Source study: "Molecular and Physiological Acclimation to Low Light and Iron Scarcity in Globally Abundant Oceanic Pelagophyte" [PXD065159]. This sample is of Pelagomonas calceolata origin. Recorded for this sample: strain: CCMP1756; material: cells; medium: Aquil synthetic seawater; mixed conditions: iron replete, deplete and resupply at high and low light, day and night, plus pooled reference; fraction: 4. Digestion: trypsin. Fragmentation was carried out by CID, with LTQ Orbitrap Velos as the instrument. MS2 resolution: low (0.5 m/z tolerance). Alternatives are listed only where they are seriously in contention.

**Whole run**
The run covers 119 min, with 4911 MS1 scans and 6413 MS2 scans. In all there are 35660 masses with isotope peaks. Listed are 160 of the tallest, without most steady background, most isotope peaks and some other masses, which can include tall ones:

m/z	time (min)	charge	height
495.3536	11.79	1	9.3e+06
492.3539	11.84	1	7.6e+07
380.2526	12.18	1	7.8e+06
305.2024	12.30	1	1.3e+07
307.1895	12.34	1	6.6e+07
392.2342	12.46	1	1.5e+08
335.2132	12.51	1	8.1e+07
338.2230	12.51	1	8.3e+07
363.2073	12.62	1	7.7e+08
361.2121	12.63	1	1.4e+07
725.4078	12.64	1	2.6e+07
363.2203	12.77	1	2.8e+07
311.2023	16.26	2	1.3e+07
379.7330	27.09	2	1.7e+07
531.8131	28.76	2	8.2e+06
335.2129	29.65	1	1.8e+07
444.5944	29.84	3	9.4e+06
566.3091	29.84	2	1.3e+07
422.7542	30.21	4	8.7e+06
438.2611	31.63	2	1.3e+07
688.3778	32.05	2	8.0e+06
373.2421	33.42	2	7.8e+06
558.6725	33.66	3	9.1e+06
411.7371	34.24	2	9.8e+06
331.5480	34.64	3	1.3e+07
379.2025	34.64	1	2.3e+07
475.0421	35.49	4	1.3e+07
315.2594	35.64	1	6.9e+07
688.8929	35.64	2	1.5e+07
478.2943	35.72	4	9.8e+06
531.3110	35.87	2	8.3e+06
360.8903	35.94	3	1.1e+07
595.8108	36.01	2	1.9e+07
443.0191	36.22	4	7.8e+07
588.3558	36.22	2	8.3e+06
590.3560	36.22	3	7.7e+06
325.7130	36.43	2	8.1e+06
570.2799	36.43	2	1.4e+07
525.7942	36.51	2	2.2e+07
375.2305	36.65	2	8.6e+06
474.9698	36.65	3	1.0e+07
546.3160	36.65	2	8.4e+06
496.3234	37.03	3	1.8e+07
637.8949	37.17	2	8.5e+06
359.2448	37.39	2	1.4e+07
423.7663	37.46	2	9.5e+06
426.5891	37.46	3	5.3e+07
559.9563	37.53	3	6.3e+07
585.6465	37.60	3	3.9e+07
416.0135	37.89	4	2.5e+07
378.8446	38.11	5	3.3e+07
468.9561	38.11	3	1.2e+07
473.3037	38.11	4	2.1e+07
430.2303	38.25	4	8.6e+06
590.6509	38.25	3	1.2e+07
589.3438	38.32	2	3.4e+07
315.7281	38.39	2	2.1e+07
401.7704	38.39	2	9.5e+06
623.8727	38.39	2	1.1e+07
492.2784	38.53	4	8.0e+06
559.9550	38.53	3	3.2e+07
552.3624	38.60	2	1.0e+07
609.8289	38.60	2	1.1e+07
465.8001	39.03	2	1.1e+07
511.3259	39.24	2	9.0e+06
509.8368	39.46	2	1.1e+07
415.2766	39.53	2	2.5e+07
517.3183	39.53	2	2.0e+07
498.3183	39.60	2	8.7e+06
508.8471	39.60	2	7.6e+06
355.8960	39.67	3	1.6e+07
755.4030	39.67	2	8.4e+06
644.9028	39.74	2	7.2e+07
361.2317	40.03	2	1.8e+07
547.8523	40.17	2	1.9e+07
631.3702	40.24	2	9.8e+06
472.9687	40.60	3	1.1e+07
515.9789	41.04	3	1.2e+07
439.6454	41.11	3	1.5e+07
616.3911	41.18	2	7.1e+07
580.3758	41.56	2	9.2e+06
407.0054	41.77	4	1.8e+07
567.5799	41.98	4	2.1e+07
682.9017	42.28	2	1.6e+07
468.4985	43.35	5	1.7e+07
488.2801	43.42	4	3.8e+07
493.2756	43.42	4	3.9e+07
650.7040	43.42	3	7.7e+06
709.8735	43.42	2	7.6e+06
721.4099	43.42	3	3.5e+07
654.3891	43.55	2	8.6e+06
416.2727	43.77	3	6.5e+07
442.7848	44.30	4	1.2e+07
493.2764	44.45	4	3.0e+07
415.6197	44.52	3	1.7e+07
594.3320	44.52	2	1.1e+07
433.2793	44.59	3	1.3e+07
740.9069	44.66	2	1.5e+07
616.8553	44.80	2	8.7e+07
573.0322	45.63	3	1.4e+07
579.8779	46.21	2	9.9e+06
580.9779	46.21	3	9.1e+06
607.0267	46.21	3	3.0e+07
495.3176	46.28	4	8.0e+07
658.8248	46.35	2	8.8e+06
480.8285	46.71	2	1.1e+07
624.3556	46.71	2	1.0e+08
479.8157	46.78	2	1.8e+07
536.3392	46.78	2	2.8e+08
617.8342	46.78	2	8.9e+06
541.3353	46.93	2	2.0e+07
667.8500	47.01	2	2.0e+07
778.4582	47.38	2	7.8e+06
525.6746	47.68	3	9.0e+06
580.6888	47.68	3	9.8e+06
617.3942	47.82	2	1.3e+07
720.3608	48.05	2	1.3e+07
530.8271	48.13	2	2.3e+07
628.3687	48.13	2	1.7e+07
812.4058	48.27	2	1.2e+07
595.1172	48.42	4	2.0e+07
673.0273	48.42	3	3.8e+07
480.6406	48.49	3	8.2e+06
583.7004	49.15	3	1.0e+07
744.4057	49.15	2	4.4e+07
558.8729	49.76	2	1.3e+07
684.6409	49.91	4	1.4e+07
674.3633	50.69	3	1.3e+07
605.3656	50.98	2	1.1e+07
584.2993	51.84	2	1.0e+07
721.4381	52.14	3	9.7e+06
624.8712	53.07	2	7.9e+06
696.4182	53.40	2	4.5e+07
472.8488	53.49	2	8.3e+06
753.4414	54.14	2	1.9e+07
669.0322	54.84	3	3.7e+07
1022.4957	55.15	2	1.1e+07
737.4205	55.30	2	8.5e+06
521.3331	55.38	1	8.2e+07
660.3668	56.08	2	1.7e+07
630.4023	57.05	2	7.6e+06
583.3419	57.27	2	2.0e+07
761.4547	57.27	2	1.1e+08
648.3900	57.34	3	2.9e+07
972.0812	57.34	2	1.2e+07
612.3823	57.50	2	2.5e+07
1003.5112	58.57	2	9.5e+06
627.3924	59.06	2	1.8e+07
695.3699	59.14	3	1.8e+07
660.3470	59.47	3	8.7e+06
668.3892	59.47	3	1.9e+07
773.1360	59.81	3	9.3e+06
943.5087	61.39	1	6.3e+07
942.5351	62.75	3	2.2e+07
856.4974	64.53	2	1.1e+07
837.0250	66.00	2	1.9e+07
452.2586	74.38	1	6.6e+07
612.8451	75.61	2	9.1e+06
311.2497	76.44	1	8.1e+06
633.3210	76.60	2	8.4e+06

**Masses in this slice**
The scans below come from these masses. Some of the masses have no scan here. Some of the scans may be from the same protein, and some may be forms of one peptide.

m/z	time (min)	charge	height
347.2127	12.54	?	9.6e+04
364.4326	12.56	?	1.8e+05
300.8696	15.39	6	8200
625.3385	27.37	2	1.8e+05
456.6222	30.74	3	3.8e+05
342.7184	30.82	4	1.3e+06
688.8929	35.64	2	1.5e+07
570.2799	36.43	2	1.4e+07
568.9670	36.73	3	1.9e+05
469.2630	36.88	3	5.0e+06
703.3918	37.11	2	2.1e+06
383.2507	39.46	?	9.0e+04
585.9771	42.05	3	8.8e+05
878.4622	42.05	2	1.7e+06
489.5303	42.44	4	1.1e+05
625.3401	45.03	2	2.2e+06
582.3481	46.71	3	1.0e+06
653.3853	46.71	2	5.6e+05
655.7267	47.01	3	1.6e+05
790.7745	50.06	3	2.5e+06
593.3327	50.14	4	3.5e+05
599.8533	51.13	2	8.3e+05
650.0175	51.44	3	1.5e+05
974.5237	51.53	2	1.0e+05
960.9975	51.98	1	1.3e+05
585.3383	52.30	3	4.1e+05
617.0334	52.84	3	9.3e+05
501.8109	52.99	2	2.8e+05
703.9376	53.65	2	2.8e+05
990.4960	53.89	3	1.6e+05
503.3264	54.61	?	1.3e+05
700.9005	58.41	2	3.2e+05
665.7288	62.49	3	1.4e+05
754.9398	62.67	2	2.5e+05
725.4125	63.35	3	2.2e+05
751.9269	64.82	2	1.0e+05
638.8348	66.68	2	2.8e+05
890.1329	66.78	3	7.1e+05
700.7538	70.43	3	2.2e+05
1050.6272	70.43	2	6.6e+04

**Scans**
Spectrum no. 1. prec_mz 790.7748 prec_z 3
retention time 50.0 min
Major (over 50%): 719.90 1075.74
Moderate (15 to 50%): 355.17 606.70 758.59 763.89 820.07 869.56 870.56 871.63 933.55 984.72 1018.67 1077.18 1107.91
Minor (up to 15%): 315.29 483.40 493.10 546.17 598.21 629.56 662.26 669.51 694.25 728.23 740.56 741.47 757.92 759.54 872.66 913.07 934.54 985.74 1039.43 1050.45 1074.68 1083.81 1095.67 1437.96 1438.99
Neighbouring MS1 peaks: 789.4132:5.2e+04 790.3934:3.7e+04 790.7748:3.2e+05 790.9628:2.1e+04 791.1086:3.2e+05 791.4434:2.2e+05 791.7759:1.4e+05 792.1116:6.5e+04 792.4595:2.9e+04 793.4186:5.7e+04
Explained peaks: y(3) at 629.56, y(3)²⁺ at 315.29, y(4) at 758.59, y(5) at 871.63, y(6) at 984.72, y(6)²⁺ at 493.10, y(7) at 1083.81, y(8)²⁺ at 606.70, y(10) at 1437.96, y(10)²⁺ at 719.90, y(15)³⁺ at 728.23, b(6) at 933.55, b(10)²⁺ at 694.25, b(14)²⁺ at 1050.45, y(4)-H2O at 740.56, y(4) isotope at 759.54, y(5) isotope at 872.66, b(6) isotope at 934.54, y(6) isotope at 985.74, y(10) isotope at 1438.99
Best hit: (ac)-M(ox)K(tmt)GEAEPEQVLLEK(tmt)PR
Chance of being right: 99%
Source protein: Uncharacterized protein (PECAL_3P17000, A0A8J2SJJ8)

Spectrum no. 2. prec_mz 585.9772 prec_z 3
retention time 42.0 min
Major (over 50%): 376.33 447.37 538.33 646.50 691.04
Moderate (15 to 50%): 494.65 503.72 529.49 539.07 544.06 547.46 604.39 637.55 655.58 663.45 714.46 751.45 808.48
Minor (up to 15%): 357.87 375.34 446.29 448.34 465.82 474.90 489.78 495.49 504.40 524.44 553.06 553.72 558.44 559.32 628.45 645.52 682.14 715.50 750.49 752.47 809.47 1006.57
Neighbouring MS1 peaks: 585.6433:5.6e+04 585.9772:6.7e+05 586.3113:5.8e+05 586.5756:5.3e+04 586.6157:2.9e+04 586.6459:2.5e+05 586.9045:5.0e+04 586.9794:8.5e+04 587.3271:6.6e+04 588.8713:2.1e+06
Explained peaks: y(1) at 376.33, y(2) at 447.37, y(4) at 663.45, y(5) at 750.49, y(7)²⁺ at 474.90, b(4) at 604.39, b(5) at 751.45, b(6) at 808.48, b(8) at 1006.57, b(9)²⁺ at 547.46, b(11)²⁺ at 655.58, b(12)²⁺ at 691.04, y(3)-H2O at 558.44, y(4)-H2O at 645.52, y(7)-H2O²⁺ at 465.82, b(9)-H2O²⁺ at 538.33, b(11)-H2O²⁺ at 646.50, b(8)²⁺ or y(8)²⁺ at 503.72, y(2) isotope at 448.34, b(5) isotope at 752.47, b(6) isotope at 809.47
Best hit: (tmt)-ASSEFGPTSSEAK(tmt)
Chance of being right: 99%
Source protein: CP12 domain-containing protein (PCAL00307_LOCUS1601, A0A7S4E2Y6)

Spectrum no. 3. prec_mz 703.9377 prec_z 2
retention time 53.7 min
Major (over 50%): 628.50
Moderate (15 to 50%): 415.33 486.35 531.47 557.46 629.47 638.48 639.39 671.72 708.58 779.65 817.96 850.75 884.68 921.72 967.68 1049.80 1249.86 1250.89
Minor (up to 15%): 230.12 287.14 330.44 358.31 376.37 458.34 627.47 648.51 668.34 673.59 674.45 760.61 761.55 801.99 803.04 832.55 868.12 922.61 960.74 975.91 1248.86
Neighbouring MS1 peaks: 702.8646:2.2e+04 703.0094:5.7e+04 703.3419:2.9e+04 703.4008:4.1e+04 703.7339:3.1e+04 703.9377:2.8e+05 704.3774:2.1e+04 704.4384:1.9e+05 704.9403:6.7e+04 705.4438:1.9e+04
Explained peaks: y(6) at 708.58, y(7) at 779.65, y(8) at 850.75, y(9) at 921.72, y(11) at 1049.80, b(2) at 358.31, b(3) at 415.33, b(4) at 486.35, b(5) at 557.46, b(6) at 628.50, a(2) at 330.44, a(4) at 458.34, b(6) isotope at 629.47, y(9) isotope at 922.61
Best hit: (tmt)-GAGAAAAPPLLLR
Chance of being right: 99%
Source protein: Uncharacterized protein (PECAL_3P08620, A0A8J2WYD9)

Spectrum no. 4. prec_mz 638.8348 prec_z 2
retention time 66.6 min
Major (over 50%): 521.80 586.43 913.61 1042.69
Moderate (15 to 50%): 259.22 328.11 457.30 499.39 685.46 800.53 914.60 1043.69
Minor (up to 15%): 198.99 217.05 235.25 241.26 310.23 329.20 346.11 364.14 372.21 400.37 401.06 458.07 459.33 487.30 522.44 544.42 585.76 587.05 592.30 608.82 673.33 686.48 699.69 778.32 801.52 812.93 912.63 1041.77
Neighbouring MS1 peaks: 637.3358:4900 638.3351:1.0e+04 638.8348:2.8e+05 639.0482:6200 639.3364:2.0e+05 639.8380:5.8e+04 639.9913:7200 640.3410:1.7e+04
Explained peaks: y(2) at 235.25, y(3) at 364.14, y(5) at 592.30, y(6) at 778.32, b(2) at 400.37, b(3) at 499.39, b(4) at 685.46, b(5) at 800.53, b(6) at 913.61, b(7) at 1042.69, y(3)-H2O at 346.11, y(4)-H2O at 459.33, a(2) at 372.21, b(4) isotope at 686.48, b(5) isotope at 801.52, b(6) isotope at 914.60, b(7) isotope at 1043.69
Best hit: (tmt)-AVVWDIEES
Chance of being right: 99%
Source protein: U6 snRNA-associated Sm-like protein LSm1 (LSM1, A0A6S8SMM2)

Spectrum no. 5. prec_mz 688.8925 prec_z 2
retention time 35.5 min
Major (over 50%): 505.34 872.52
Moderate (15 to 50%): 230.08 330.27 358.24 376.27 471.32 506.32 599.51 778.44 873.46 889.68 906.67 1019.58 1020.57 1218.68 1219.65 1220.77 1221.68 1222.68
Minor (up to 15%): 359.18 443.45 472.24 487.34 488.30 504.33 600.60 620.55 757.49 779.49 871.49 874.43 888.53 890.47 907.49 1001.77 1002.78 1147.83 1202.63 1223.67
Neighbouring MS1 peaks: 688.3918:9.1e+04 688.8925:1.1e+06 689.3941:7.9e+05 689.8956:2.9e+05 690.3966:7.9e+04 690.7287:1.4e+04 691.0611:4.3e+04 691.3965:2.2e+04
Explained peaks: y(1) at 376.27, y(2) at 505.34, y(3) at 620.55, y(5) at 778.44, y(6) at 906.67, y(7) at 1019.58, b(1) at 358.24, b(2) at 471.32, b(3) at 599.51, b(5) at 757.49, b(6) at 872.52, y(2)-H2O at 487.34, y(6)-H2O at 888.53, a(1) at 330.27, a(2) at 443.45, b(2) isotope at 472.24, y(2) isotope at 506.32, b(3) isotope at 600.60, y(5) isotope at 779.49, b(6) isotope at 873.46, y(6) isotope at 907.49, y(7) isotope at 1020.57
Best hit: (tmt)-QIQSADEK(tmt)
Chance of being right: 95%
Source protein: Uncharacterized protein (PCAL00307_LOCUS7728, A0A7S3ZSM7)

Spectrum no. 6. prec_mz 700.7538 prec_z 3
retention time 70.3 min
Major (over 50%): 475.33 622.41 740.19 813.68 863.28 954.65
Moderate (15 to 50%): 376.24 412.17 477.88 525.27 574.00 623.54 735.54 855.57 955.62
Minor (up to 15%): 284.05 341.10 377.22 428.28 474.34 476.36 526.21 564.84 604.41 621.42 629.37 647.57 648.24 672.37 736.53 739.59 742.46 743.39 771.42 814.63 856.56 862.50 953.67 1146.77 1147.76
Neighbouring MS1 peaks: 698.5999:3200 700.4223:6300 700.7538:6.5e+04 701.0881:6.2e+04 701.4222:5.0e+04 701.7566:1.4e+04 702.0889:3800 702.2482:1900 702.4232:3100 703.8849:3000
Explained peaks: y(1) at 376.24, y(2) at 475.33, y(3) at 622.41, y(4) at 735.54, y(8)²⁺ at 525.27, y(9) at 1146.77, y(9)²⁺ at 574.00, b(4) at 629.37, b(5) at 742.46, b(6) at 855.57, b(6)²⁺ at 428.28, b(7) at 954.65, b(7)²⁺ at 477.88, b(11)²⁺ at 648.24, b(13)²⁺ at 740.19, b(14)²⁺ at 813.68, b(15)²⁺ at 863.28, y(3)-H2O at 604.41, y(9)-H2O²⁺ at 564.84, y(1) isotope at 377.22, y(2) isotope at 476.36, b(5) isotope at 743.39, b(6) isotope at 856.56, b(7) isotope at 955.62, y(9) isotope at 1147.76
Best hit: (tmt)-NADVLLVPADGALFVK(tmt)
Chance of being right: 99%
Source protein: Peptidase S9 prolyl oligopeptidase catalytic domain-containing protein (PCAL00307_LOCUS2984, A0A7S4E348)

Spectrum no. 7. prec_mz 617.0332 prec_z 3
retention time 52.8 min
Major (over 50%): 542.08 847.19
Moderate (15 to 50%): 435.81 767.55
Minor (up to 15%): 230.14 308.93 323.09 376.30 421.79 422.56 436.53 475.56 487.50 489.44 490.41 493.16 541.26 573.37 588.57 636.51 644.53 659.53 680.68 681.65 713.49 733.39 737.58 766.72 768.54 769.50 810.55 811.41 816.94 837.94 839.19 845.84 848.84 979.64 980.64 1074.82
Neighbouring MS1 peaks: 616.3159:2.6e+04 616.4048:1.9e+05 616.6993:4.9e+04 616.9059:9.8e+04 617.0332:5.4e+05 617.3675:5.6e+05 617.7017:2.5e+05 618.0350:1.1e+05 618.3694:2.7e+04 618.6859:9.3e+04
Explained peaks: y(1) at 376.30, y(2) at 489.44, y(3) at 636.51, y(4) at 767.55, y(6) at 979.64, b(2) at 644.53, b(4)²⁺ at 435.81, b(6)²⁺ at 542.08, b(9)²⁺ at 737.58, a(3) at 713.49, y(4) isotope at 768.54, y(6) isotope at 980.64
Best hit: (tmt)-GK(tmt)PEPDMFLK(tmt)
Chance of being right: 99%
Source protein: Uncharacterized protein (PCAL00307_LOCUS347, A0A7S3ZJ71)

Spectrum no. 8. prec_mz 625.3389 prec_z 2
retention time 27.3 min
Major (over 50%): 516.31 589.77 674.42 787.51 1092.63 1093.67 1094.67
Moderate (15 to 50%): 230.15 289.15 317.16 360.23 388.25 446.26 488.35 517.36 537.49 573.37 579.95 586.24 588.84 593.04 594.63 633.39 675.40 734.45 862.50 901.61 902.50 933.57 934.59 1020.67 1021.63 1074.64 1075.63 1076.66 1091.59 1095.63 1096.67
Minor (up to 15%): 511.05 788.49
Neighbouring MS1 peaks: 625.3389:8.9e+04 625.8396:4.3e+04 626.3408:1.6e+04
Explained peaks: y(6) at 633.39, y(7) at 734.45, y(8) at 862.50, y(9) at 933.57, b(1) at 317.16, b(2) at 388.25, b(3) at 516.31, b(5) at 674.42, b(6) at 787.51, b(7) at 901.61, b(9) at 1075.63, y(4)-NH3 at 446.26, a(2) at 360.23, a(3) at 488.35, a(1) or y(5)²⁺ at 289.15, b(3) isotope at 517.36, b(5) isotope at 675.40, b(6) isotope at 788.49, b(7) isotope at 902.50, y(9) isotope at 934.59
Best hit: (tmt)-SAQTGLNSSR
Chance of being right: 99%
Source protein: Uncharacterized protein (PECAL_1P23440, A0A8J2S8R4)

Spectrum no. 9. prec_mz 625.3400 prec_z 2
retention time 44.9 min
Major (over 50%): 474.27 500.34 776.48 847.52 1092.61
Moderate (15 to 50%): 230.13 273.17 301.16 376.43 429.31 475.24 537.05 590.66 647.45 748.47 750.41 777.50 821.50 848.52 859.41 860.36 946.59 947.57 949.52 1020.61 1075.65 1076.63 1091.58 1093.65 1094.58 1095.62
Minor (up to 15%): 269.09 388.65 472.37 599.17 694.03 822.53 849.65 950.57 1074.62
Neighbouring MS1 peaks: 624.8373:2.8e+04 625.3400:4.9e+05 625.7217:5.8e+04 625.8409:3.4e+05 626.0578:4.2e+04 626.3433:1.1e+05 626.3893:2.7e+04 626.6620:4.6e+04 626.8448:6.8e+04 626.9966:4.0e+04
Explained peaks: y(4) at 474.27, y(6) at 750.41, y(7) at 821.50, y(8) at 949.52, b(1) at 301.16, b(2) at 429.31, b(3) at 500.34, b(4) at 647.45, b(5) at 776.48, b(6) at 847.52, b(7) at 946.59, b(8) at 1075.65, a(1) at 273.17, a(3) at 472.37, a(5) at 748.47, y(4) isotope at 475.24, b(5) isotope at 777.50, y(7) isotope at 822.53, b(6) isotope at 848.52, b(7) isotope at 947.57, y(8) isotope at 950.57, b(8) isotope at 1076.63
Best hit: (tmt)-AQAFEAVER
Chance of being right: 99%
Source protein: Uncharacterized protein (PECAL_4P08360, A0A8J2SSQ9)

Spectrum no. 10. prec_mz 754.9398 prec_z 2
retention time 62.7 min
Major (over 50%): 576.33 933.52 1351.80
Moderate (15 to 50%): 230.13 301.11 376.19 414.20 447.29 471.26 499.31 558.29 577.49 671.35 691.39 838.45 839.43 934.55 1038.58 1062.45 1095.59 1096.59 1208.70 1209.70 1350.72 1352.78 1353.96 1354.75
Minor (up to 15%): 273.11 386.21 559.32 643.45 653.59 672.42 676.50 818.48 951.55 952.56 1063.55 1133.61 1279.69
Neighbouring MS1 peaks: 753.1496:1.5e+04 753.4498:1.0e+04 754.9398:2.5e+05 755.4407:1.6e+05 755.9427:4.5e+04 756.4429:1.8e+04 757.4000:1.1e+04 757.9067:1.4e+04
Explained peaks: y(1) at 376.19, y(2) at 447.29, y(3) at 576.33, y(4) at 691.39, y(5) at 838.45, y(6) at 951.55, y(7) at 1038.58, y(8) at 1095.59, y(9) at 1208.70, b(1) at 301.11, b(2) at 414.20, b(3) at 471.26, b(4) at 558.29, b(5) at 671.35, b(6) at 818.48, b(7) at 933.52, b(8) at 1062.45, b(9) at 1133.61, a(1) at 273.11, a(2) at 386.21, a(5) at 643.45, y(3) isotope at 577.49, b(5) isotope at 672.42, y(5) isotope at 839.43, b(7) isotope at 934.55, y(6) isotope at 952.56, b(8) isotope at 1063.55, y(8) isotope at 1096.59, y(9) isotope at 1209.70
Best hit: (tmt)-ALGSLFDEAK(tmt)
Chance of being right: 99%
Source protein: Bromo domain-containing protein (PECAL_3P24270, A0A8J2X332)

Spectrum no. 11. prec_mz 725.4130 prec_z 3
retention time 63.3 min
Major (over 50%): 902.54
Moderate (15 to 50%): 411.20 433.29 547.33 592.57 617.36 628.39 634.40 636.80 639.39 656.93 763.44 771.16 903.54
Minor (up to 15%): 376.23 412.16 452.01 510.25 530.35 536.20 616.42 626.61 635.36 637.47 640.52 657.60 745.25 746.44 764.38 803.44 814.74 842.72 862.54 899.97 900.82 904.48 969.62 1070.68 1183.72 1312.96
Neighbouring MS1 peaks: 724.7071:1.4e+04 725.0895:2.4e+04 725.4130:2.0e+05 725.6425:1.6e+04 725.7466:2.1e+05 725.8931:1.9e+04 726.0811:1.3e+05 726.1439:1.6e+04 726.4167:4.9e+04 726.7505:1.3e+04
Explained peaks: y(1) at 376.23, y(2) at 433.29, y(3) at 547.33, y(4) at 634.40, y(5) at 763.44, y(6) at 862.54, y(10)²⁺ at 636.80, b(5) at 803.44, b(6) at 902.54, b(6)²⁺ at 452.01, b(8) at 1070.68, b(8)²⁺ at 536.20, b(9) at 1183.72, b(9)²⁺ at 592.57, b(10)²⁺ at 656.93, b(12)²⁺ at 771.16, b(13)²⁺ at 814.74, b(15)²⁺ at 899.97, y(3)-NH3 at 530.35, y(4)-H2O at 616.42, y(4)-NH3 at 617.36, y(5)-NH3 at 746.44, y(4) isotope at 635.36, y(5) isotope at 764.38, b(6) isotope at 903.54
Best hit: (tmt)-LQFGQVPALEVESNGK(tmt)
Chance of being right: 99%
Source protein: Glutathione transferase (PECAL_5P10930, A0A8J2SZF7)

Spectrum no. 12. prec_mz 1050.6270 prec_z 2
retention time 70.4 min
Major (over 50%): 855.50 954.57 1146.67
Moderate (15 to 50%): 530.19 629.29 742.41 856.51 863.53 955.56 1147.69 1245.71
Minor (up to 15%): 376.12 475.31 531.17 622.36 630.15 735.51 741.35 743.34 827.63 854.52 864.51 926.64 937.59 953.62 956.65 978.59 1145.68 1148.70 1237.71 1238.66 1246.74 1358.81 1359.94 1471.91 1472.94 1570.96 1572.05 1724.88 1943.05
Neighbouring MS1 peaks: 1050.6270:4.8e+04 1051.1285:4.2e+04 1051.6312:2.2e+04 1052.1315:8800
The same neutral mass as scan 6, at another charge and at about the same time. Recurring here: scan 6's b(5), b(6), b(7), y(1), y(2), y(3), y(4) and y(9).
Explained peaks: y(1) at 376.12, y(2) at 475.31, y(3) at 622.36, y(4) at 735.51, y(6) at 863.53, y(7) at 978.59, y(9) at 1146.67, y(10) at 1245.71, y(11) at 1358.81, y(12) at 1471.91, y(13) at 1570.96, b(3) at 530.19, b(4) at 629.29, b(5) at 742.41, b(6) at 855.50, b(7) at 954.57, b(10) at 1237.71, b(15) at 1724.88, b(7)-NH3 at 937.59, a(6) at 827.63, a(7) at 926.64, b(3) isotope at 531.17, b(4) isotope at 630.15, b(5) isotope at 743.34, b(6) isotope at 856.51, y(6) isotope at 864.51, b(7) isotope at 955.56, y(9) isotope at 1147.69, b(10) isotope at 1238.66, y(10) isotope at 1246.74, y(11) isotope at 1359.94, y(12) isotope at 1472.94, y(13) isotope at 1572.05
Best hit: (tmt)-NADVLLVPADGALFVK(tmt)
Chance of being right: 99%
Source protein: Peptidase S9 prolyl oligopeptidase catalytic domain-containing protein (PCAL00307_LOCUS2984, A0A7S4E348)

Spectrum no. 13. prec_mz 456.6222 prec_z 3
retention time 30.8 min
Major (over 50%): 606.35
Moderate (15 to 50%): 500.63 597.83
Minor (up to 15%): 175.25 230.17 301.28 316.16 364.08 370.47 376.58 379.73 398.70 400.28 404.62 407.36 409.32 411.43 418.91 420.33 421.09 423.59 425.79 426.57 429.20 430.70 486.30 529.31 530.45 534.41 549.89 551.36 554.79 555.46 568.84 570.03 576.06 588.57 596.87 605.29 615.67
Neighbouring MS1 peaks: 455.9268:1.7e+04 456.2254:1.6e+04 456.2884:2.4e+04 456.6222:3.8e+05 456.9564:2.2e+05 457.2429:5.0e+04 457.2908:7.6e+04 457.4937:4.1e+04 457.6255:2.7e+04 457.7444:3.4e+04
Explained peaks: y(1) at 175.25, y(5)²⁺ at 420.33, y(7)²⁺ at 534.41, b(1) at 301.28, b(2) at 400.28, b(3) at 529.31, b(5)²⁺ at 500.63, b(6)²⁺ at 568.84, b(7)²⁺ at 597.83, b(3) isotope at 530.45
Best hit: (tmt)-AVEIK(tmt)HGR
Chance of being right: 99%
Source protein: Uncharacterized protein (PECAL_2P28210, A0A8J2SKX8)

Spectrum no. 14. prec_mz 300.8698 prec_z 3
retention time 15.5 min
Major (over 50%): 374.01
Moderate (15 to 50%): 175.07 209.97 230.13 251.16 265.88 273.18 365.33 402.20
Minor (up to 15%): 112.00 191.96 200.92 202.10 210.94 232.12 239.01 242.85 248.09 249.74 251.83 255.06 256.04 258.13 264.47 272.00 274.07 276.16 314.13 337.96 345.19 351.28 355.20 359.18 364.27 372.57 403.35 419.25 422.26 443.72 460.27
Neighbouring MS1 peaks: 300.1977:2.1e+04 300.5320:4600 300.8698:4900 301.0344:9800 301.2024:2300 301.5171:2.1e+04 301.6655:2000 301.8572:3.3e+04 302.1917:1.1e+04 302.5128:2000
Explained peaks: no ion series assigned
Best hit: none found

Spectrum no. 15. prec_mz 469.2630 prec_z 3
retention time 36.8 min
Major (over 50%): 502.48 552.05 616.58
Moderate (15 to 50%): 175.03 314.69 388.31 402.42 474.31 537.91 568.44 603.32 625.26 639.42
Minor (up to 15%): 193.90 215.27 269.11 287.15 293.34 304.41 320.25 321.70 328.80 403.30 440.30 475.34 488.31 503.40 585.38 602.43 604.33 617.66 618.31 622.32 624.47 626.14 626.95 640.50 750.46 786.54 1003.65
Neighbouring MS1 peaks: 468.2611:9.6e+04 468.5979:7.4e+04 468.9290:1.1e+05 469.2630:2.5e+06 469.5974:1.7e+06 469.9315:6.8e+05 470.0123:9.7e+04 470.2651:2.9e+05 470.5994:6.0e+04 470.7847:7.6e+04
Against scan 9, the neutral mass is about 156.10 Da heavier. The peaks in common include scan 9's y(4) and y(6). Shifted by that mass: that scan's b(2) to 585.38 (b(3) here), b(6) to 1003.65 (b(7) here).
Explained peaks: y(1) at 175.03, y(3) at 403.30, y(4) at 474.31, y(5) at 603.32, y(6) at 750.46, b(1)²⁺ at 193.90, b(3) at 585.38, b(4)²⁺ at 328.80, b(7) at 1003.65, b(7)²⁺ at 502.48, b(8)²⁺ at 552.05, b(9)²⁺ at 616.58, y(2)-NH3 at 287.15, b(2)-NH3 at 440.30, b(3)-NH3 at 568.44, b(4)-NH3 at 639.42, b(5)-NH3 at 786.54, b(5)²⁺ or y(7)-H2O²⁺ at 402.42, y(5) isotope at 604.33, b(4)-NH3 isotope at 640.50
Best hit: (tmt)-RAQAFEAVER
Chance of being right: 99%
Source protein: Uncharacterized protein (PECAL_4P08360, A0A8J2SSQ9)

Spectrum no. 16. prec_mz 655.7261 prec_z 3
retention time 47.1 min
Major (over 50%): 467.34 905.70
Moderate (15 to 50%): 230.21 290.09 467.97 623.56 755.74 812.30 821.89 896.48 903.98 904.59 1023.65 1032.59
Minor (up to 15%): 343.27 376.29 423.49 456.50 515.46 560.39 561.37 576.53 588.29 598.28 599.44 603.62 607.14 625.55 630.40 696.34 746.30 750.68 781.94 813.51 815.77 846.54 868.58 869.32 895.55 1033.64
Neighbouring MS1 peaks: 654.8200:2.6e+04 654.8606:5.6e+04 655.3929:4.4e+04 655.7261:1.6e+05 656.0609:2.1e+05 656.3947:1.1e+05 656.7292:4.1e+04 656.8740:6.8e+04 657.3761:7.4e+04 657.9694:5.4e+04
Explained peaks: y(1) at 376.29, y(3) at 576.53, y(4)²⁺ at 467.34, y(6)²⁺ at 560.39, y(9)²⁺ at 755.74, y(10)²⁺ at 812.30, b(1) at 343.27, b(2) at 456.50, b(5) at 846.54, b(7) at 1032.59, b(9)²⁺ or y(9)-H2O²⁺ at 746.30, b(7) isotope at 1033.64
Best hit: (tmt)-LITC(cam)EADK(tmt)TVK(tmt)
Chance of being right: 99%
Source protein: Pre-mRNA-splicing factor PRP46 (PECAL_1P02490, A0A8J2S2W2)

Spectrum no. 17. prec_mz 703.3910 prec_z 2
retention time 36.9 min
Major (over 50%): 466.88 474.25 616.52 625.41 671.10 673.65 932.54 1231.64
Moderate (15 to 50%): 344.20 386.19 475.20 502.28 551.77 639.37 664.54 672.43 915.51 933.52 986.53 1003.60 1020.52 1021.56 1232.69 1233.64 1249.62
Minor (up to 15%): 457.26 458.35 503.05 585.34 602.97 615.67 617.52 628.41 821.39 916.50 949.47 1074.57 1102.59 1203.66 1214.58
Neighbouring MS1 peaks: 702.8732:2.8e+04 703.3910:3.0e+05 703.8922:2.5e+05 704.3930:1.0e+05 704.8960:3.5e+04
Same neutral mass as scan 15, in a different charge state and at about the same time. The peaks in common include that scan's b(3), b(7), b(7)²⁺, b(8)²⁺, b(9)²⁺ and y(4).
Explained peaks: y(4) at 474.25, y(7) at 821.39, y(8) at 949.47, y(9) at 1020.52, b(2) at 457.26, b(3) at 585.34, b(6) at 932.54, b(6)²⁺ at 466.88, b(7) at 1003.60, b(7)²⁺ at 502.28, b(8) at 1102.59, b(8)²⁺ at 551.77, b(9) at 1231.64, b(9)²⁺ at 616.52, b(4)-NH3 at 639.37, b(6)-NH3 at 915.51, b(7)-NH3 at 986.53, b(9)-NH3 at 1214.58, a(4) at 628.41, a(9) at 1203.66, b(1) or y(3)-NH3 at 386.19, y(4) isotope at 475.20, b(6)-NH3 isotope at 916.50, b(6) isotope at 933.52, y(9) isotope at 1021.56, b(9) isotope at 1232.69
Best hit: (tmt)-RAQAFEAVER
Chance of being right: 99%
Source protein: Uncharacterized protein (PECAL_4P08360, A0A8J2SSQ9)

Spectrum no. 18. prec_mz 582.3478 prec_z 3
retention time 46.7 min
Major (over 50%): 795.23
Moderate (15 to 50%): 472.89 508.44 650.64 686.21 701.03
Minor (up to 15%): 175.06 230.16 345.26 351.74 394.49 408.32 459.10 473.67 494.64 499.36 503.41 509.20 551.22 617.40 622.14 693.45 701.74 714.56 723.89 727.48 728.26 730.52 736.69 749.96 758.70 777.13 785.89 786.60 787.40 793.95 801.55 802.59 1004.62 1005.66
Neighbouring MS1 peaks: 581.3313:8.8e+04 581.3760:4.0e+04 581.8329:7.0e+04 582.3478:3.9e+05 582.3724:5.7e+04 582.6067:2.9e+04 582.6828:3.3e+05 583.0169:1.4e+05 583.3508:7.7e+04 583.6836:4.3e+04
Explained peaks: y(1) at 175.06, y(5) at 503.41, y(6) at 617.40, y(7) at 730.52, y(8) at 801.55, y(11)²⁺ at 701.03, b(1) at 345.26, b(2)²⁺ at 351.74, b(3)²⁺ at 408.32, b(4)²⁺ at 472.89, b(5)²⁺ at 508.44, b(7)²⁺ at 622.14, b(8)²⁺ at 650.64, b(9)²⁺ at 686.21, b(10)²⁺ at 736.69, b(11)²⁺ at 785.89, b(10)-H2O²⁺ at 727.48, b(11)-H2O²⁺ at 777.13, a(3) at 787.40, y(8) isotope at 802.59
Best hit: (tmt)-DK(tmt)LEALNGATVR
Chance of being right: 99%
Source protein: Uncharacterized protein (PCAL00307_LOCUS347, A0A7S3ZJ71)

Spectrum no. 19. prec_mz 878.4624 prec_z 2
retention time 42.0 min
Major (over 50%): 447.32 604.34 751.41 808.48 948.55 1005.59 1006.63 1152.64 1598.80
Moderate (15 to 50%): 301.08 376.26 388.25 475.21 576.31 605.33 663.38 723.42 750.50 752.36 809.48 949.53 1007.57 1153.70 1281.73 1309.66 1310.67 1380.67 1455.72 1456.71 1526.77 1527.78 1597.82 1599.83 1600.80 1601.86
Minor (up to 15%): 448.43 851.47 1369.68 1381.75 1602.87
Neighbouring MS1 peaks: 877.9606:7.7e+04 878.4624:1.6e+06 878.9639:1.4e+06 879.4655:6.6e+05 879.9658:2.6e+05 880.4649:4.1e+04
The same neutral mass as scan 2, in a different charge state and at about the same time. Recurring here: that scan's b(4), b(5), b(6), y(1), y(4) and y(5).
Explained peaks: y(1) at 376.26, y(3) at 576.31, y(4) at 663.38, y(5) at 750.50, y(6) at 851.47, y(7) at 948.55, y(8) at 1005.59, y(9) at 1152.64, y(10) at 1281.73, y(12) at 1455.72, b(1) at 301.08, b(2) at 388.25, b(3) at 475.21, b(4) at 604.34, b(5) at 751.41, b(6) at 808.48, b(11) at 1309.66, b(12) at 1380.67, a(5) at 723.42, y(2) or a(3) at 447.32, b(4) isotope at 605.33, b(5) isotope at 752.36, b(6) isotope at 809.48, y(7) isotope at 949.53, y(8) isotope at 1006.63, y(9) isotope at 1153.70, b(11) isotope at 1310.67, b(12) isotope at 1381.75, y(12) isotope at 1456.71
Best hit: (tmt)-ASSEFGPTSSEAK(tmt)
Chance of being right: 99%
Source protein: CP12 domain-containing protein (PCAL00307_LOCUS1601, A0A7S4E2Y6)

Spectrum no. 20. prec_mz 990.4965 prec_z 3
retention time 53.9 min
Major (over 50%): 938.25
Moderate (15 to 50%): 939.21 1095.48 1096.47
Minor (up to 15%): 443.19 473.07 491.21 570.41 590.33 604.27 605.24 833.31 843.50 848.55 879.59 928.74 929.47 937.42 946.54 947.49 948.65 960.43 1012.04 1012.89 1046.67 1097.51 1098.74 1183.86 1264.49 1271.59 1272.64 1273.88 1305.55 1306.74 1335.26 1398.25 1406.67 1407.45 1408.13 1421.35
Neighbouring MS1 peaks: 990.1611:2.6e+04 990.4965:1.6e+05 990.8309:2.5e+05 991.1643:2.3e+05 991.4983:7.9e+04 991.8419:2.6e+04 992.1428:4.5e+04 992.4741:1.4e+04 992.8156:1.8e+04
Explained peaks: y(6) at 604.27, y(9) at 947.49, y(10) at 1046.67, y(12) at 1305.55, y(15)²⁺ at 938.25, b(3) at 443.19, b(4) at 590.33, b(6) at 879.59, b(8) at 1095.48, b(17)²⁺ at 1183.86, y(6) isotope at 605.24, y(9) isotope at 948.65, b(8) isotope at 1096.47, y(12) isotope at 1306.74
Best hit: (tmt)-AAAFC(cam)ETDPK(tmt)DC(cam)VVVEDSTAGIR
Chance of being right: 99%
Source protein: Uncharacterized protein (PCAL00307_LOCUS347, A0A7S3ZJ71)

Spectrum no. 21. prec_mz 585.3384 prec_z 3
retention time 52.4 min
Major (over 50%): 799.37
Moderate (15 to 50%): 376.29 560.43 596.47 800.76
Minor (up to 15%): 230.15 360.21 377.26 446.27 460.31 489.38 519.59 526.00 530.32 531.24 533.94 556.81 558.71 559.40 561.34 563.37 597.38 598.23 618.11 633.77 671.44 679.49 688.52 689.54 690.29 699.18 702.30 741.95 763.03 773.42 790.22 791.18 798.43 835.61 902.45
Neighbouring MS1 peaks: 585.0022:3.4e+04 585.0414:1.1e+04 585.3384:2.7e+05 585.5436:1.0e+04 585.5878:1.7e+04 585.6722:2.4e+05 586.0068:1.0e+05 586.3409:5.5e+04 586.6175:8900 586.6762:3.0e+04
Explained peaks: y(1) at 376.29, y(2) at 489.38, y(3) at 560.43, y(4) at 688.52, y(5) at 835.61, y(8)²⁺ at 596.47, y(10)²⁺ at 689.54, b(3) at 563.37, b(4)²⁺ at 360.21, b(7)²⁺ at 533.94, b(9)²⁺ at 633.77, y(4)-NH3 at 671.44, b(5)-NH3 at 773.42, b(6)-NH3 at 902.45, y(3) isotope at 561.34
Best hit: (tmt)-FADRAEFQALK(tmt)
Chance of being right: 99%
Source protein: Glutathione transferase (PECAL_5P10930, A0A8J2SZF7)

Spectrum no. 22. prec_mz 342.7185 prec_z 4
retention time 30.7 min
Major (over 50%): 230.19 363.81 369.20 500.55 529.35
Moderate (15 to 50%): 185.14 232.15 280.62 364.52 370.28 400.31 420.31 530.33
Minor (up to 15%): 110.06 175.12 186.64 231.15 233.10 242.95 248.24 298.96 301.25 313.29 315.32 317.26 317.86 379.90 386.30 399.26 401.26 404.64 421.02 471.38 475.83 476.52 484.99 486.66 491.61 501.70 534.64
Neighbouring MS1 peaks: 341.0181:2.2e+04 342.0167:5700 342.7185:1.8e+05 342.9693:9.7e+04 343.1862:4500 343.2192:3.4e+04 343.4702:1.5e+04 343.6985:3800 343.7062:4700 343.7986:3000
Same neutral mass as scan 13, in a different charge state and at about the same time. Shared peaks include scan 13's b(1), b(2), b(3), b(5)²⁺, y(1) and y(5)²⁺.
Explained peaks: y(1) at 175.12, y(2) at 232.15, y(3) at 369.20, y(3)²⁺ at 185.14, y(4)²⁺ at 363.81, y(4)³⁺ at 242.95, y(5)²⁺ at 420.31, y(5)³⁺ at 280.62, y(6)²⁺ at 484.99, b(1) at 301.25, b(2) at 400.31, b(3) at 529.35, b(5)²⁺ at 500.55, y(6)-H2O²⁺ at 475.83, imm(H) at 110.06, y(3) isotope at 370.28, b(2) isotope at 401.26, b(3) isotope at 530.33
Best hit: (tmt)-AVEIK(tmt)HGR
Chance of being right: 99%
Source protein: Uncharacterized protein (PECAL_2P28210, A0A8J2SKX8)

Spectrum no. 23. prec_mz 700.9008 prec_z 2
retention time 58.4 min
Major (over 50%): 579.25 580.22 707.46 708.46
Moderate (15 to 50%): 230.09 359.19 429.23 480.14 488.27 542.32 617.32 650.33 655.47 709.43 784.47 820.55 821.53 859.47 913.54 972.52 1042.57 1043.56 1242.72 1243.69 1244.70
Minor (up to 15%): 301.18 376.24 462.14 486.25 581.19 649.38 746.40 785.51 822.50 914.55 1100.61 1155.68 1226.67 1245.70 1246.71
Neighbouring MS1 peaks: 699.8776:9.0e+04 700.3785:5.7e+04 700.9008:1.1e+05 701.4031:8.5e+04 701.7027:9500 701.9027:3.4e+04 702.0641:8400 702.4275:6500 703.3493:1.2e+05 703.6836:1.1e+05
Explained peaks: y(3) at 359.19, y(4) at 488.27, y(5) at 617.32, y(6) at 746.40, y(7) at 859.47, y(8) at 972.52, y(9) at 1100.61, b(1) at 301.18, b(2) at 429.23, b(3) at 542.32, b(4) at 655.47, b(5) at 784.47, b(6) at 913.54, b(7) at 1042.57, b(8) at 1155.68, b(9) at 1226.67, b(5) isotope at 785.51, b(6) isotope at 914.55, b(7) isotope at 1043.56
Best hit: (tmt)-AQLLEEELAR
Chance of being right: 99%
Source protein: Uncharacterized protein (PECAL_3P08620, A0A8J2WYD9)

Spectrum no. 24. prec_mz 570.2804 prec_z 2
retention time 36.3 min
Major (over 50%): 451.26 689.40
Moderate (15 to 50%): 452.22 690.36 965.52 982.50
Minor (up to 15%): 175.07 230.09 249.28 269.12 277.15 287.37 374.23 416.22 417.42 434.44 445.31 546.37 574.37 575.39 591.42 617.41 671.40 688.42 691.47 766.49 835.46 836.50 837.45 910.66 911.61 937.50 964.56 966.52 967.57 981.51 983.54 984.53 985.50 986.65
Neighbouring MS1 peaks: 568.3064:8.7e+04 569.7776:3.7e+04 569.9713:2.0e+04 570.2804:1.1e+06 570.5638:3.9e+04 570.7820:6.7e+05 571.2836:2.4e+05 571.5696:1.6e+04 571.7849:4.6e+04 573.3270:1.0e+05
Explained peaks: y(1) at 175.07, y(3) at 451.26, y(6) at 766.49, b(1) at 287.37, b(2) at 374.23, b(3) at 445.31, b(4) at 574.37, b(5) at 689.40, b(6) at 836.50, b(7) at 965.52, y(7)-H2O at 835.46, b(5)-H2O at 671.40, a(3) at 417.42, a(4) at 546.37, a(7) at 937.50, y(3) isotope at 452.22, b(4) isotope at 575.39, b(5) isotope at 690.36, b(6) isotope at 837.45, b(7) isotope at 966.52
Best hit: (tmt)-GSAEDFER
Chance of being right: 99%
Source protein: Uncharacterized protein (PCAL00307_LOCUS7728, A0A7S3ZSM7)

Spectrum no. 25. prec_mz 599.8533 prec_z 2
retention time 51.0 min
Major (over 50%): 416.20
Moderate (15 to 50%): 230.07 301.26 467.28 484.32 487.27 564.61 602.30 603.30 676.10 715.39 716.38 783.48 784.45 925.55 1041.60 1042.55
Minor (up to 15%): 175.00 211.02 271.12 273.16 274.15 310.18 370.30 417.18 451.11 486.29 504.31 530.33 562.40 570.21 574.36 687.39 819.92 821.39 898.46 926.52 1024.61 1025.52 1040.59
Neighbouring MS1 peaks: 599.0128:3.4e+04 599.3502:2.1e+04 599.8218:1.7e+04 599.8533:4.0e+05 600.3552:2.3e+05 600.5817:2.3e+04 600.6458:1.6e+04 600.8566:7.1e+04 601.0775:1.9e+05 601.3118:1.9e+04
Explained peaks: y(1) at 175.00, y(2) at 274.15, y(4) at 484.32, y(7) at 783.48, y(8) at 898.46, b(1) at 301.26, b(2) at 416.20, b(3) at 487.27, b(4) at 602.30, b(5) at 715.39, b(7) at 925.55, b(8) at 1024.61, y(3)-NH3 at 370.30, y(4)-NH3 at 467.28, a(1) at 273.16, a(5) at 687.39, b(2) isotope at 417.18, b(4) isotope at 603.30, b(5) isotope at 716.38, y(7) isotope at 784.45, b(7) isotope at 926.52, b(8) isotope at 1025.52
Best hit: (tmt)-ADADLPLVR
Chance of being right: 99%
Source protein: Lipoyl-binding domain-containing protein (PECAL_4P26860, A0A8J2X0R3)

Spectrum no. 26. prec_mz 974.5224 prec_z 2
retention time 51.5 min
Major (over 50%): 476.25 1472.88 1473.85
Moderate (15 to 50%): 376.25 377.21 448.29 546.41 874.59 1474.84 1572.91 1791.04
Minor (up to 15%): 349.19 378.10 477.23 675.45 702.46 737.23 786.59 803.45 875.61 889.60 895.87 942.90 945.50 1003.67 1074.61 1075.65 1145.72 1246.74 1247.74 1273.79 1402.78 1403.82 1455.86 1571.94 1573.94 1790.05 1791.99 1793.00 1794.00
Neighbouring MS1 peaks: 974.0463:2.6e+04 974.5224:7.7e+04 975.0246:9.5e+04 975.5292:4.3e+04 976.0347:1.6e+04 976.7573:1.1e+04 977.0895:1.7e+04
Explained peaks: y(1) at 376.25, y(3) at 546.41, y(4) at 675.45, y(5) at 803.45, y(6) at 874.59, y(7) at 1003.67, y(9) at 1246.74, y(11) at 1472.88, y(11)²⁺ at 737.23, y(12) at 1571.94, b(1) at 377.21, b(2) at 476.25, b(4) at 702.46, b(6) at 945.50, b(7) at 1074.61, b(8) at 1145.72, b(9) at 1273.79, b(10) at 1402.78, b(12) at 1572.91, y(11)-NH3 at 1455.86, a(1) at 349.19, a(2) at 448.29, b(1) isotope at 378.10, b(2) isotope at 477.23, y(6) isotope at 875.61, b(7) isotope at 1075.65, y(9) isotope at 1247.74, b(10) isotope at 1403.82, y(11) isotope at 1473.85, b(12) isotope at 1573.94
Best hit: (tmt)-FVPENEEAQEGLK(tmt)
Chance of being right: 99%
Source protein: SAP domain-containing protein (PECAL_2P20200, A0A8J2WVG9)

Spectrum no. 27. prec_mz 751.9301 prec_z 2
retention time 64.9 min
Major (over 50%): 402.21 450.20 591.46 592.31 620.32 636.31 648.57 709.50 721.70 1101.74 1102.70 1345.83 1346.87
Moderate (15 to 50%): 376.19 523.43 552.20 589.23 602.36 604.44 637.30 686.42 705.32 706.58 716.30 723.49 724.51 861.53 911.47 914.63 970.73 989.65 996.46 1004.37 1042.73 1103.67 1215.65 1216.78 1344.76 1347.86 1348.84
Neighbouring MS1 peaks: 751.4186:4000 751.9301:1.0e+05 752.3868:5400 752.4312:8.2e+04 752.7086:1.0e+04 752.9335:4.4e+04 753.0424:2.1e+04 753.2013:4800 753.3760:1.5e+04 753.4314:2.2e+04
Explained peaks: y(8) at 970.73, y(9) at 1101.74, y(10) at 1216.78, b(2) at 402.21, b(4) at 620.32, b(6) at 861.53, b(7) at 989.65, b(8) at 1102.70, b(9) at 1215.65, b(4)-H2O at 602.36, b(8) isotope at 1103.67
Best hit: (tmt)-GDMSIQQLILR
Chance of being right: 99%
Source protein: Uncharacterized protein (PECAL_2P19200, A0A8J2WWP8)

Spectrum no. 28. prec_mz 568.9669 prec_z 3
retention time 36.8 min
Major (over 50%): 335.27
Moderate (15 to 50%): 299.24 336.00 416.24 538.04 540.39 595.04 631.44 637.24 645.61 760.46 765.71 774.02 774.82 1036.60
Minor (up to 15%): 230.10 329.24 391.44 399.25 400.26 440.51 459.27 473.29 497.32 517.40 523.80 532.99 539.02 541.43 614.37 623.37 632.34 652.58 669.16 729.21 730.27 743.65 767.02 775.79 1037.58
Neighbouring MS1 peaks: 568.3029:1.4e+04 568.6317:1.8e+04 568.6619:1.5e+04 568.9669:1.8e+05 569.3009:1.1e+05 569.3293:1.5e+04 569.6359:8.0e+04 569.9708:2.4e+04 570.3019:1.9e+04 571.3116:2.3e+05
Explained peaks: y(4) at 416.24, y(5) at 517.40, y(6) at 631.44, y(7) at 760.46, y(9) at 1036.60, b(4)²⁺ at 335.27, b(6)²⁺ at 473.29, b(7)²⁺ at 538.04, b(8)²⁺ at 595.04, b(9)²⁺ at 645.61, b(12)²⁺ at 765.71, y(4)-NH3 at 399.25, y(6)-NH3 at 614.37, y(6) isotope at 632.34, y(9) isotope at 1037.58
Best hit: (tmt)-ARPDLYENTPGSR
Chance of being right: 99%
Source protein: Bromo domain-containing protein (PECAL_3P24270, A0A8J2X332)

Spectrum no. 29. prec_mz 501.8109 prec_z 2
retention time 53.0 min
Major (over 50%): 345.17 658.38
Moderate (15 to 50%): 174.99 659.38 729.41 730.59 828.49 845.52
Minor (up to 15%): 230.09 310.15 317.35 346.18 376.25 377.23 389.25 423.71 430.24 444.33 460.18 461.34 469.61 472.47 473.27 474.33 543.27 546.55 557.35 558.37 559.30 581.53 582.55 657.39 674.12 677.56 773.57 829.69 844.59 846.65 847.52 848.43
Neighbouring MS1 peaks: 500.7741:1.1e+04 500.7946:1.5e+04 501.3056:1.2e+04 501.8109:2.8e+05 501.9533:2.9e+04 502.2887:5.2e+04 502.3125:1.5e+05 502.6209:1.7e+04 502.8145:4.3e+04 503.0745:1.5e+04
Explained peaks: y(1) at 174.99, y(3) at 345.17, y(4) at 460.18, b(2) at 430.24, b(3) at 543.27, b(4) at 658.38, b(5) at 729.41, b(6) at 828.49, b(4) isotope at 659.38, b(5) isotope at 730.59, b(6) isotope at 829.69
Best hit: (tmt)-SIIDAVR
Chance of being right: 80%
Other contenders: (tmt)-SLLDAVR 10%

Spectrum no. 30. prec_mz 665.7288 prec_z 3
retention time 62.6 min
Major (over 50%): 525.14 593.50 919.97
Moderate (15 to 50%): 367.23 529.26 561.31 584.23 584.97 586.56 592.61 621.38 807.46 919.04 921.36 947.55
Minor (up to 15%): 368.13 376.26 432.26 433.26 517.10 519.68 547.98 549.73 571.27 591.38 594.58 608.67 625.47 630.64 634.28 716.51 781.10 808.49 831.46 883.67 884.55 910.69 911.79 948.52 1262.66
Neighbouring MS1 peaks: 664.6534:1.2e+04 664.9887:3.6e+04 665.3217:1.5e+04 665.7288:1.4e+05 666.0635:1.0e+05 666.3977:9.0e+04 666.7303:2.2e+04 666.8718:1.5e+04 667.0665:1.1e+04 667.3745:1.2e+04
Explained peaks: y(1) at 376.26, y(2)²⁺ at 367.23, y(5)²⁺ at 525.14, b(4) at 586.56, b(7) at 947.55, b(10) at 1262.66, y(2)-NH3 at 716.51, y(3)-NH3 at 831.46, b(7) isotope at 948.52
Best hit: (tmt)-GLGEVFDSLDK(tmt)K(tmt)
Chance of being right: 50%
Source protein: Nucleolar protein 56 (PCAL00307_LOCUS11142, A0A7S3ZVW1), if the peptide is right

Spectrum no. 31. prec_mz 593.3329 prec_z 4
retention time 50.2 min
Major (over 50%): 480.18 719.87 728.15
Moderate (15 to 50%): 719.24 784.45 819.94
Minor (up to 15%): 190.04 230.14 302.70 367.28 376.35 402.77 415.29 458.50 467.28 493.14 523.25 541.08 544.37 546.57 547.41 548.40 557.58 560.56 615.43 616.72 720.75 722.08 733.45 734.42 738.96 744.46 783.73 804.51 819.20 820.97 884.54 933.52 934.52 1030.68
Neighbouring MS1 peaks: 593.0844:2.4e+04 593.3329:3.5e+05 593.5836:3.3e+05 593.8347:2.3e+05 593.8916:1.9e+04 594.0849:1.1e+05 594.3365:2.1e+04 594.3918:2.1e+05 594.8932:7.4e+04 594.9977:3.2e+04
Same neutral mass as scan 1, at another charge and at about the same time. Shared peaks include scan 1's b(6), y(10)²⁺ and y(15)³⁺.
Explained peaks: y(10)²⁺ at 719.87, y(10)³⁺ at 480.18, y(11)²⁺ at 784.45, y(12)²⁺ at 819.94, y(15)³⁺ at 728.15, b(1) at 190.04, b(2) at 547.41, b(3)²⁺ at 302.70, b(4) at 733.45, b(4)²⁺ at 367.28, b(5) at 804.51, b(5)²⁺ at 402.77, b(6) at 933.52, b(6)²⁺ at 467.28, b(7) at 1030.68, y(15)-H2O³⁺ at 722.08, b(2) isotope at 548.40, b(4) isotope at 734.42, b(6) isotope at 934.52
Best hit: (ac)-M(ox)K(tmt)GEAEPEQVLLEK(tmt)PR
Chance of being right: 99%
Source protein: Uncharacterized protein (PECAL_3P17000, A0A8J2SJJ8)

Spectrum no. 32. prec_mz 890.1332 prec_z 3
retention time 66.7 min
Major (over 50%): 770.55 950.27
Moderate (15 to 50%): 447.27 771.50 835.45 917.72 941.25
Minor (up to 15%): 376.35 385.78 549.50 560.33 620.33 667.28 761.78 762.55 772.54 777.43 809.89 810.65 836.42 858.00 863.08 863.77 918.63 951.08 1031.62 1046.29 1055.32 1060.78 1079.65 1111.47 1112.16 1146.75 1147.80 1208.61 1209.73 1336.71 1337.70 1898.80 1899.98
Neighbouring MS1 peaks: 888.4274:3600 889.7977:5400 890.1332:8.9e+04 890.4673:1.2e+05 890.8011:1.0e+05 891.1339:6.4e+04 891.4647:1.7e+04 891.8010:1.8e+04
Explained peaks: y(1) at 376.35, y(2) at 447.27, y(3) at 560.33, y(5) at 770.55, y(5)²⁺ at 385.78, y(7) at 1031.62, y(8) at 1146.75, y(17)²⁺ at 1060.78, b(3) at 549.50, b(4) at 620.33, b(7) at 835.45, b(9) at 1079.65, b(10) at 1208.61, b(11) at 1336.71, b(12)²⁺ at 761.78, b(15) at 1898.80, b(15)²⁺ at 950.27, b(17)²⁺ at 1055.32, b(18)²⁺ at 1111.47, b(15)-H2O²⁺ at 941.25, b(17)-H2O²⁺ at 1046.29, y(6) or y(13)²⁺ at 917.72, y(5) isotope at 771.50, b(7) isotope at 836.42, b(10) isotope at 1209.73, b(11) isotope at 1337.70, b(15) isotope at 1899.98
Best hit: (tmt)-GYVAGGTPFEQWDNM(ox)PLLAK(tmt)
Chance of being right: 99%
Source protein: Plastid light harvesting protein (PECAL_4P24570, A0A8J2SXA1)

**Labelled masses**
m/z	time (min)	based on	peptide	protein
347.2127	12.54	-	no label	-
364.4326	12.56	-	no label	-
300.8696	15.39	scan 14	no label	-
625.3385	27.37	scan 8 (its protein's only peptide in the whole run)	(tmt)-SAQTGLNSSR	Uncharacterized protein (A0A8J2S8R4) (rests on one peptide)
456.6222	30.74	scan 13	(tmt)-AVEIK(tmt)HGR	Uncharacterized protein (A0A8J2SKX8)
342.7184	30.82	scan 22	(tmt)-AVEIK(tmt)HGR	Uncharacterized protein (A0A8J2SKX8)
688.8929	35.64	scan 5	(tmt)-QIQSADEK(tmt)	Uncharacterized protein (A0A7S3ZSM7)
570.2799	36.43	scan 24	(tmt)-GSAEDFER	Uncharacterized protein (A0A7S3ZSM7)
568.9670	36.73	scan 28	(tmt)-ARPDLYENTPGSR	Bromo domain-containing protein (A0A8J2X332)
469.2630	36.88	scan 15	(tmt)-RAQAFEAVER	Uncharacterized protein (A0A8J2SSQ9)
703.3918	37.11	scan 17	(tmt)-RAQAFEAVER	Uncharacterized protein (A0A8J2SSQ9)
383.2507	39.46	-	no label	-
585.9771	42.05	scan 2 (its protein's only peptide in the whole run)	(tmt)-ASSEFGPTSSEAK(tmt)	CP12 domain-containing protein (A0A7S4E2Y6) (rests on one peptide)
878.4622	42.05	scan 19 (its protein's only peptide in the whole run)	(tmt)-ASSEFGPTSSEAK(tmt)	CP12 domain-containing protein (A0A7S4E2Y6) (rests on one peptide)
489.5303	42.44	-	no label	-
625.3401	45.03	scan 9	(tmt)-AQAFEAVER	Uncharacterized protein (A0A8J2SSQ9)
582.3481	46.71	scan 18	(tmt)-DK(tmt)LEALNGATVR	Uncharacterized protein (A0A7S3ZJ71)
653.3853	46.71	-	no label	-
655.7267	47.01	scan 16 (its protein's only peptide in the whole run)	(tmt)-LITC(cam)EADK(tmt)TVK(tmt)	Pre-mRNA-splicing factor PRP46 (A0A8J2S2W2) (rests on one peptide)
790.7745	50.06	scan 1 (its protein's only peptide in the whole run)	(ac)-M(ox)K(tmt)GEAEPEQVLLEK(tmt)PR	Uncharacterized protein (A0A8J2SJJ8) (rests on one peptide)
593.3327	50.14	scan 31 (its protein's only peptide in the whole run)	(ac)-M(ox)K(tmt)GEAEPEQVLLEK(tmt)PR	Uncharacterized protein (A0A8J2SJJ8) (rests on one peptide)
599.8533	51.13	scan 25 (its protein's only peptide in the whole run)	(tmt)-ADADLPLVR	Lipoyl-binding domain-containing protein (A0A8J2X0R3) (rests on one peptide)
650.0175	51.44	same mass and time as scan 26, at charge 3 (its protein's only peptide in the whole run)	(tmt)-FVPENEEAQEGLK(tmt)	SAP domain-containing protein (A0A8J2WVG9) (rests on one peptide)
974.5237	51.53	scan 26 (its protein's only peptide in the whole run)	(tmt)-FVPENEEAQEGLK(tmt)	SAP domain-containing protein (A0A8J2WVG9) (rests on one peptide)
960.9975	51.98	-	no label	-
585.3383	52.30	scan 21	(tmt)-FADRAEFQALK(tmt)	Glutathione transferase (A0A8J2SZF7)
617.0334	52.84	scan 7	(tmt)-GK(tmt)PEPDMFLK(tmt)	Uncharacterized protein (A0A7S3ZJ71)
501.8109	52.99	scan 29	(tmt)-SIIDAVR (I or L uncertain)	-
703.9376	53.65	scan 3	(tmt)-GAGAAAAPPLLLR	Uncharacterized protein (A0A8J2WYD9)
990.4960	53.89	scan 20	(tmt)-AAAFC(cam)ETDPK(tmt)DC(cam)VVVEDSTAGIR	Uncharacterized protein (A0A7S3ZJ71)
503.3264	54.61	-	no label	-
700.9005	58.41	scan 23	(tmt)-AQLLEEELAR	Uncharacterized protein (A0A8J2WYD9)
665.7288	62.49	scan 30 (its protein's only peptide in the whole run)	(tmt)-GLGEVFDSLDK(tmt)K(tmt) (uncertain)	Nucleolar protein 56 (A0A7S3ZVW1), if the peptide is right (rests on one peptide)
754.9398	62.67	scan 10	(tmt)-ALGSLFDEAK(tmt)	Bromo domain-containing protein (A0A8J2X332)
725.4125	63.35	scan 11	(tmt)-LQFGQVPALEVESNGK(tmt)	Glutathione transferase (A0A8J2SZF7)
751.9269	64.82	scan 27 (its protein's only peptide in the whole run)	(tmt)-GDMSIQQLILR	Uncharacterized protein (A0A8J2WWP8) (rests on one peptide)
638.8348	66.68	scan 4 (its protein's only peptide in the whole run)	(tmt)-AVVWDIEES	LSM1 (rests on one peptide)
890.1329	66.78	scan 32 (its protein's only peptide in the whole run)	(tmt)-GYVAGGTPFEQWDNM(ox)PLLAK(tmt)	Plastid light harvesting protein (A0A8J2SXA1) (rests on one peptide)
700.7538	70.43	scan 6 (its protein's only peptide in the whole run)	(tmt)-NADVLLVPADGALFVK(tmt)	Peptidase S9 prolyl oligopeptidase catalytic domain-containing protein (A0A7S4E348) (rests on one peptide)
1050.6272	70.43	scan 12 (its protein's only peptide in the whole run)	(tmt)-NADVLLVPADGALFVK(tmt)	Peptidase S9 prolyl oligopeptidase catalytic domain-containing protein (A0A7S4E348) (rests on one peptide)

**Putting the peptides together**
- Scans 3 and 23: 2 peptides of Uncharacterized protein (PECAL_3P08620, A0A8J2WYD9). These scans cover residues 180-192 and 586-595 of its 1004 residues.
- Scans 5 and 24: 2 peptides of Uncharacterized protein (PCAL00307_LOCUS7728, A0A7S3ZSM7). These scans cover residues 110-117 and 208-215 of its 255 residues.
- Scans 7, 18 and 20: 3 peptides of Uncharacterized protein (PCAL00307_LOCUS347, A0A7S3ZJ71). These scans cover residues 114-125 and 172-204 of its 253 residues.
- Scans 9, 15 and 17: 2 peptides of Uncharacterized protein (PECAL_4P08360, A0A8J2SSQ9). These scans cover residues 226-235 of its 330 residues.
- Scans 10 and 28: 2 peptides of Bromo domain-containing protein (PECAL_3P24270, A0A8J2X332). These scans cover residues 468-477 and 616-628 of its 1181 residues.
- Scans 11 and 21: 2 peptides of Glutathione transferase (PECAL_5P10930, A0A8J2SZF7). These scans cover residues 42-52 and 57-72 of its 230 residues.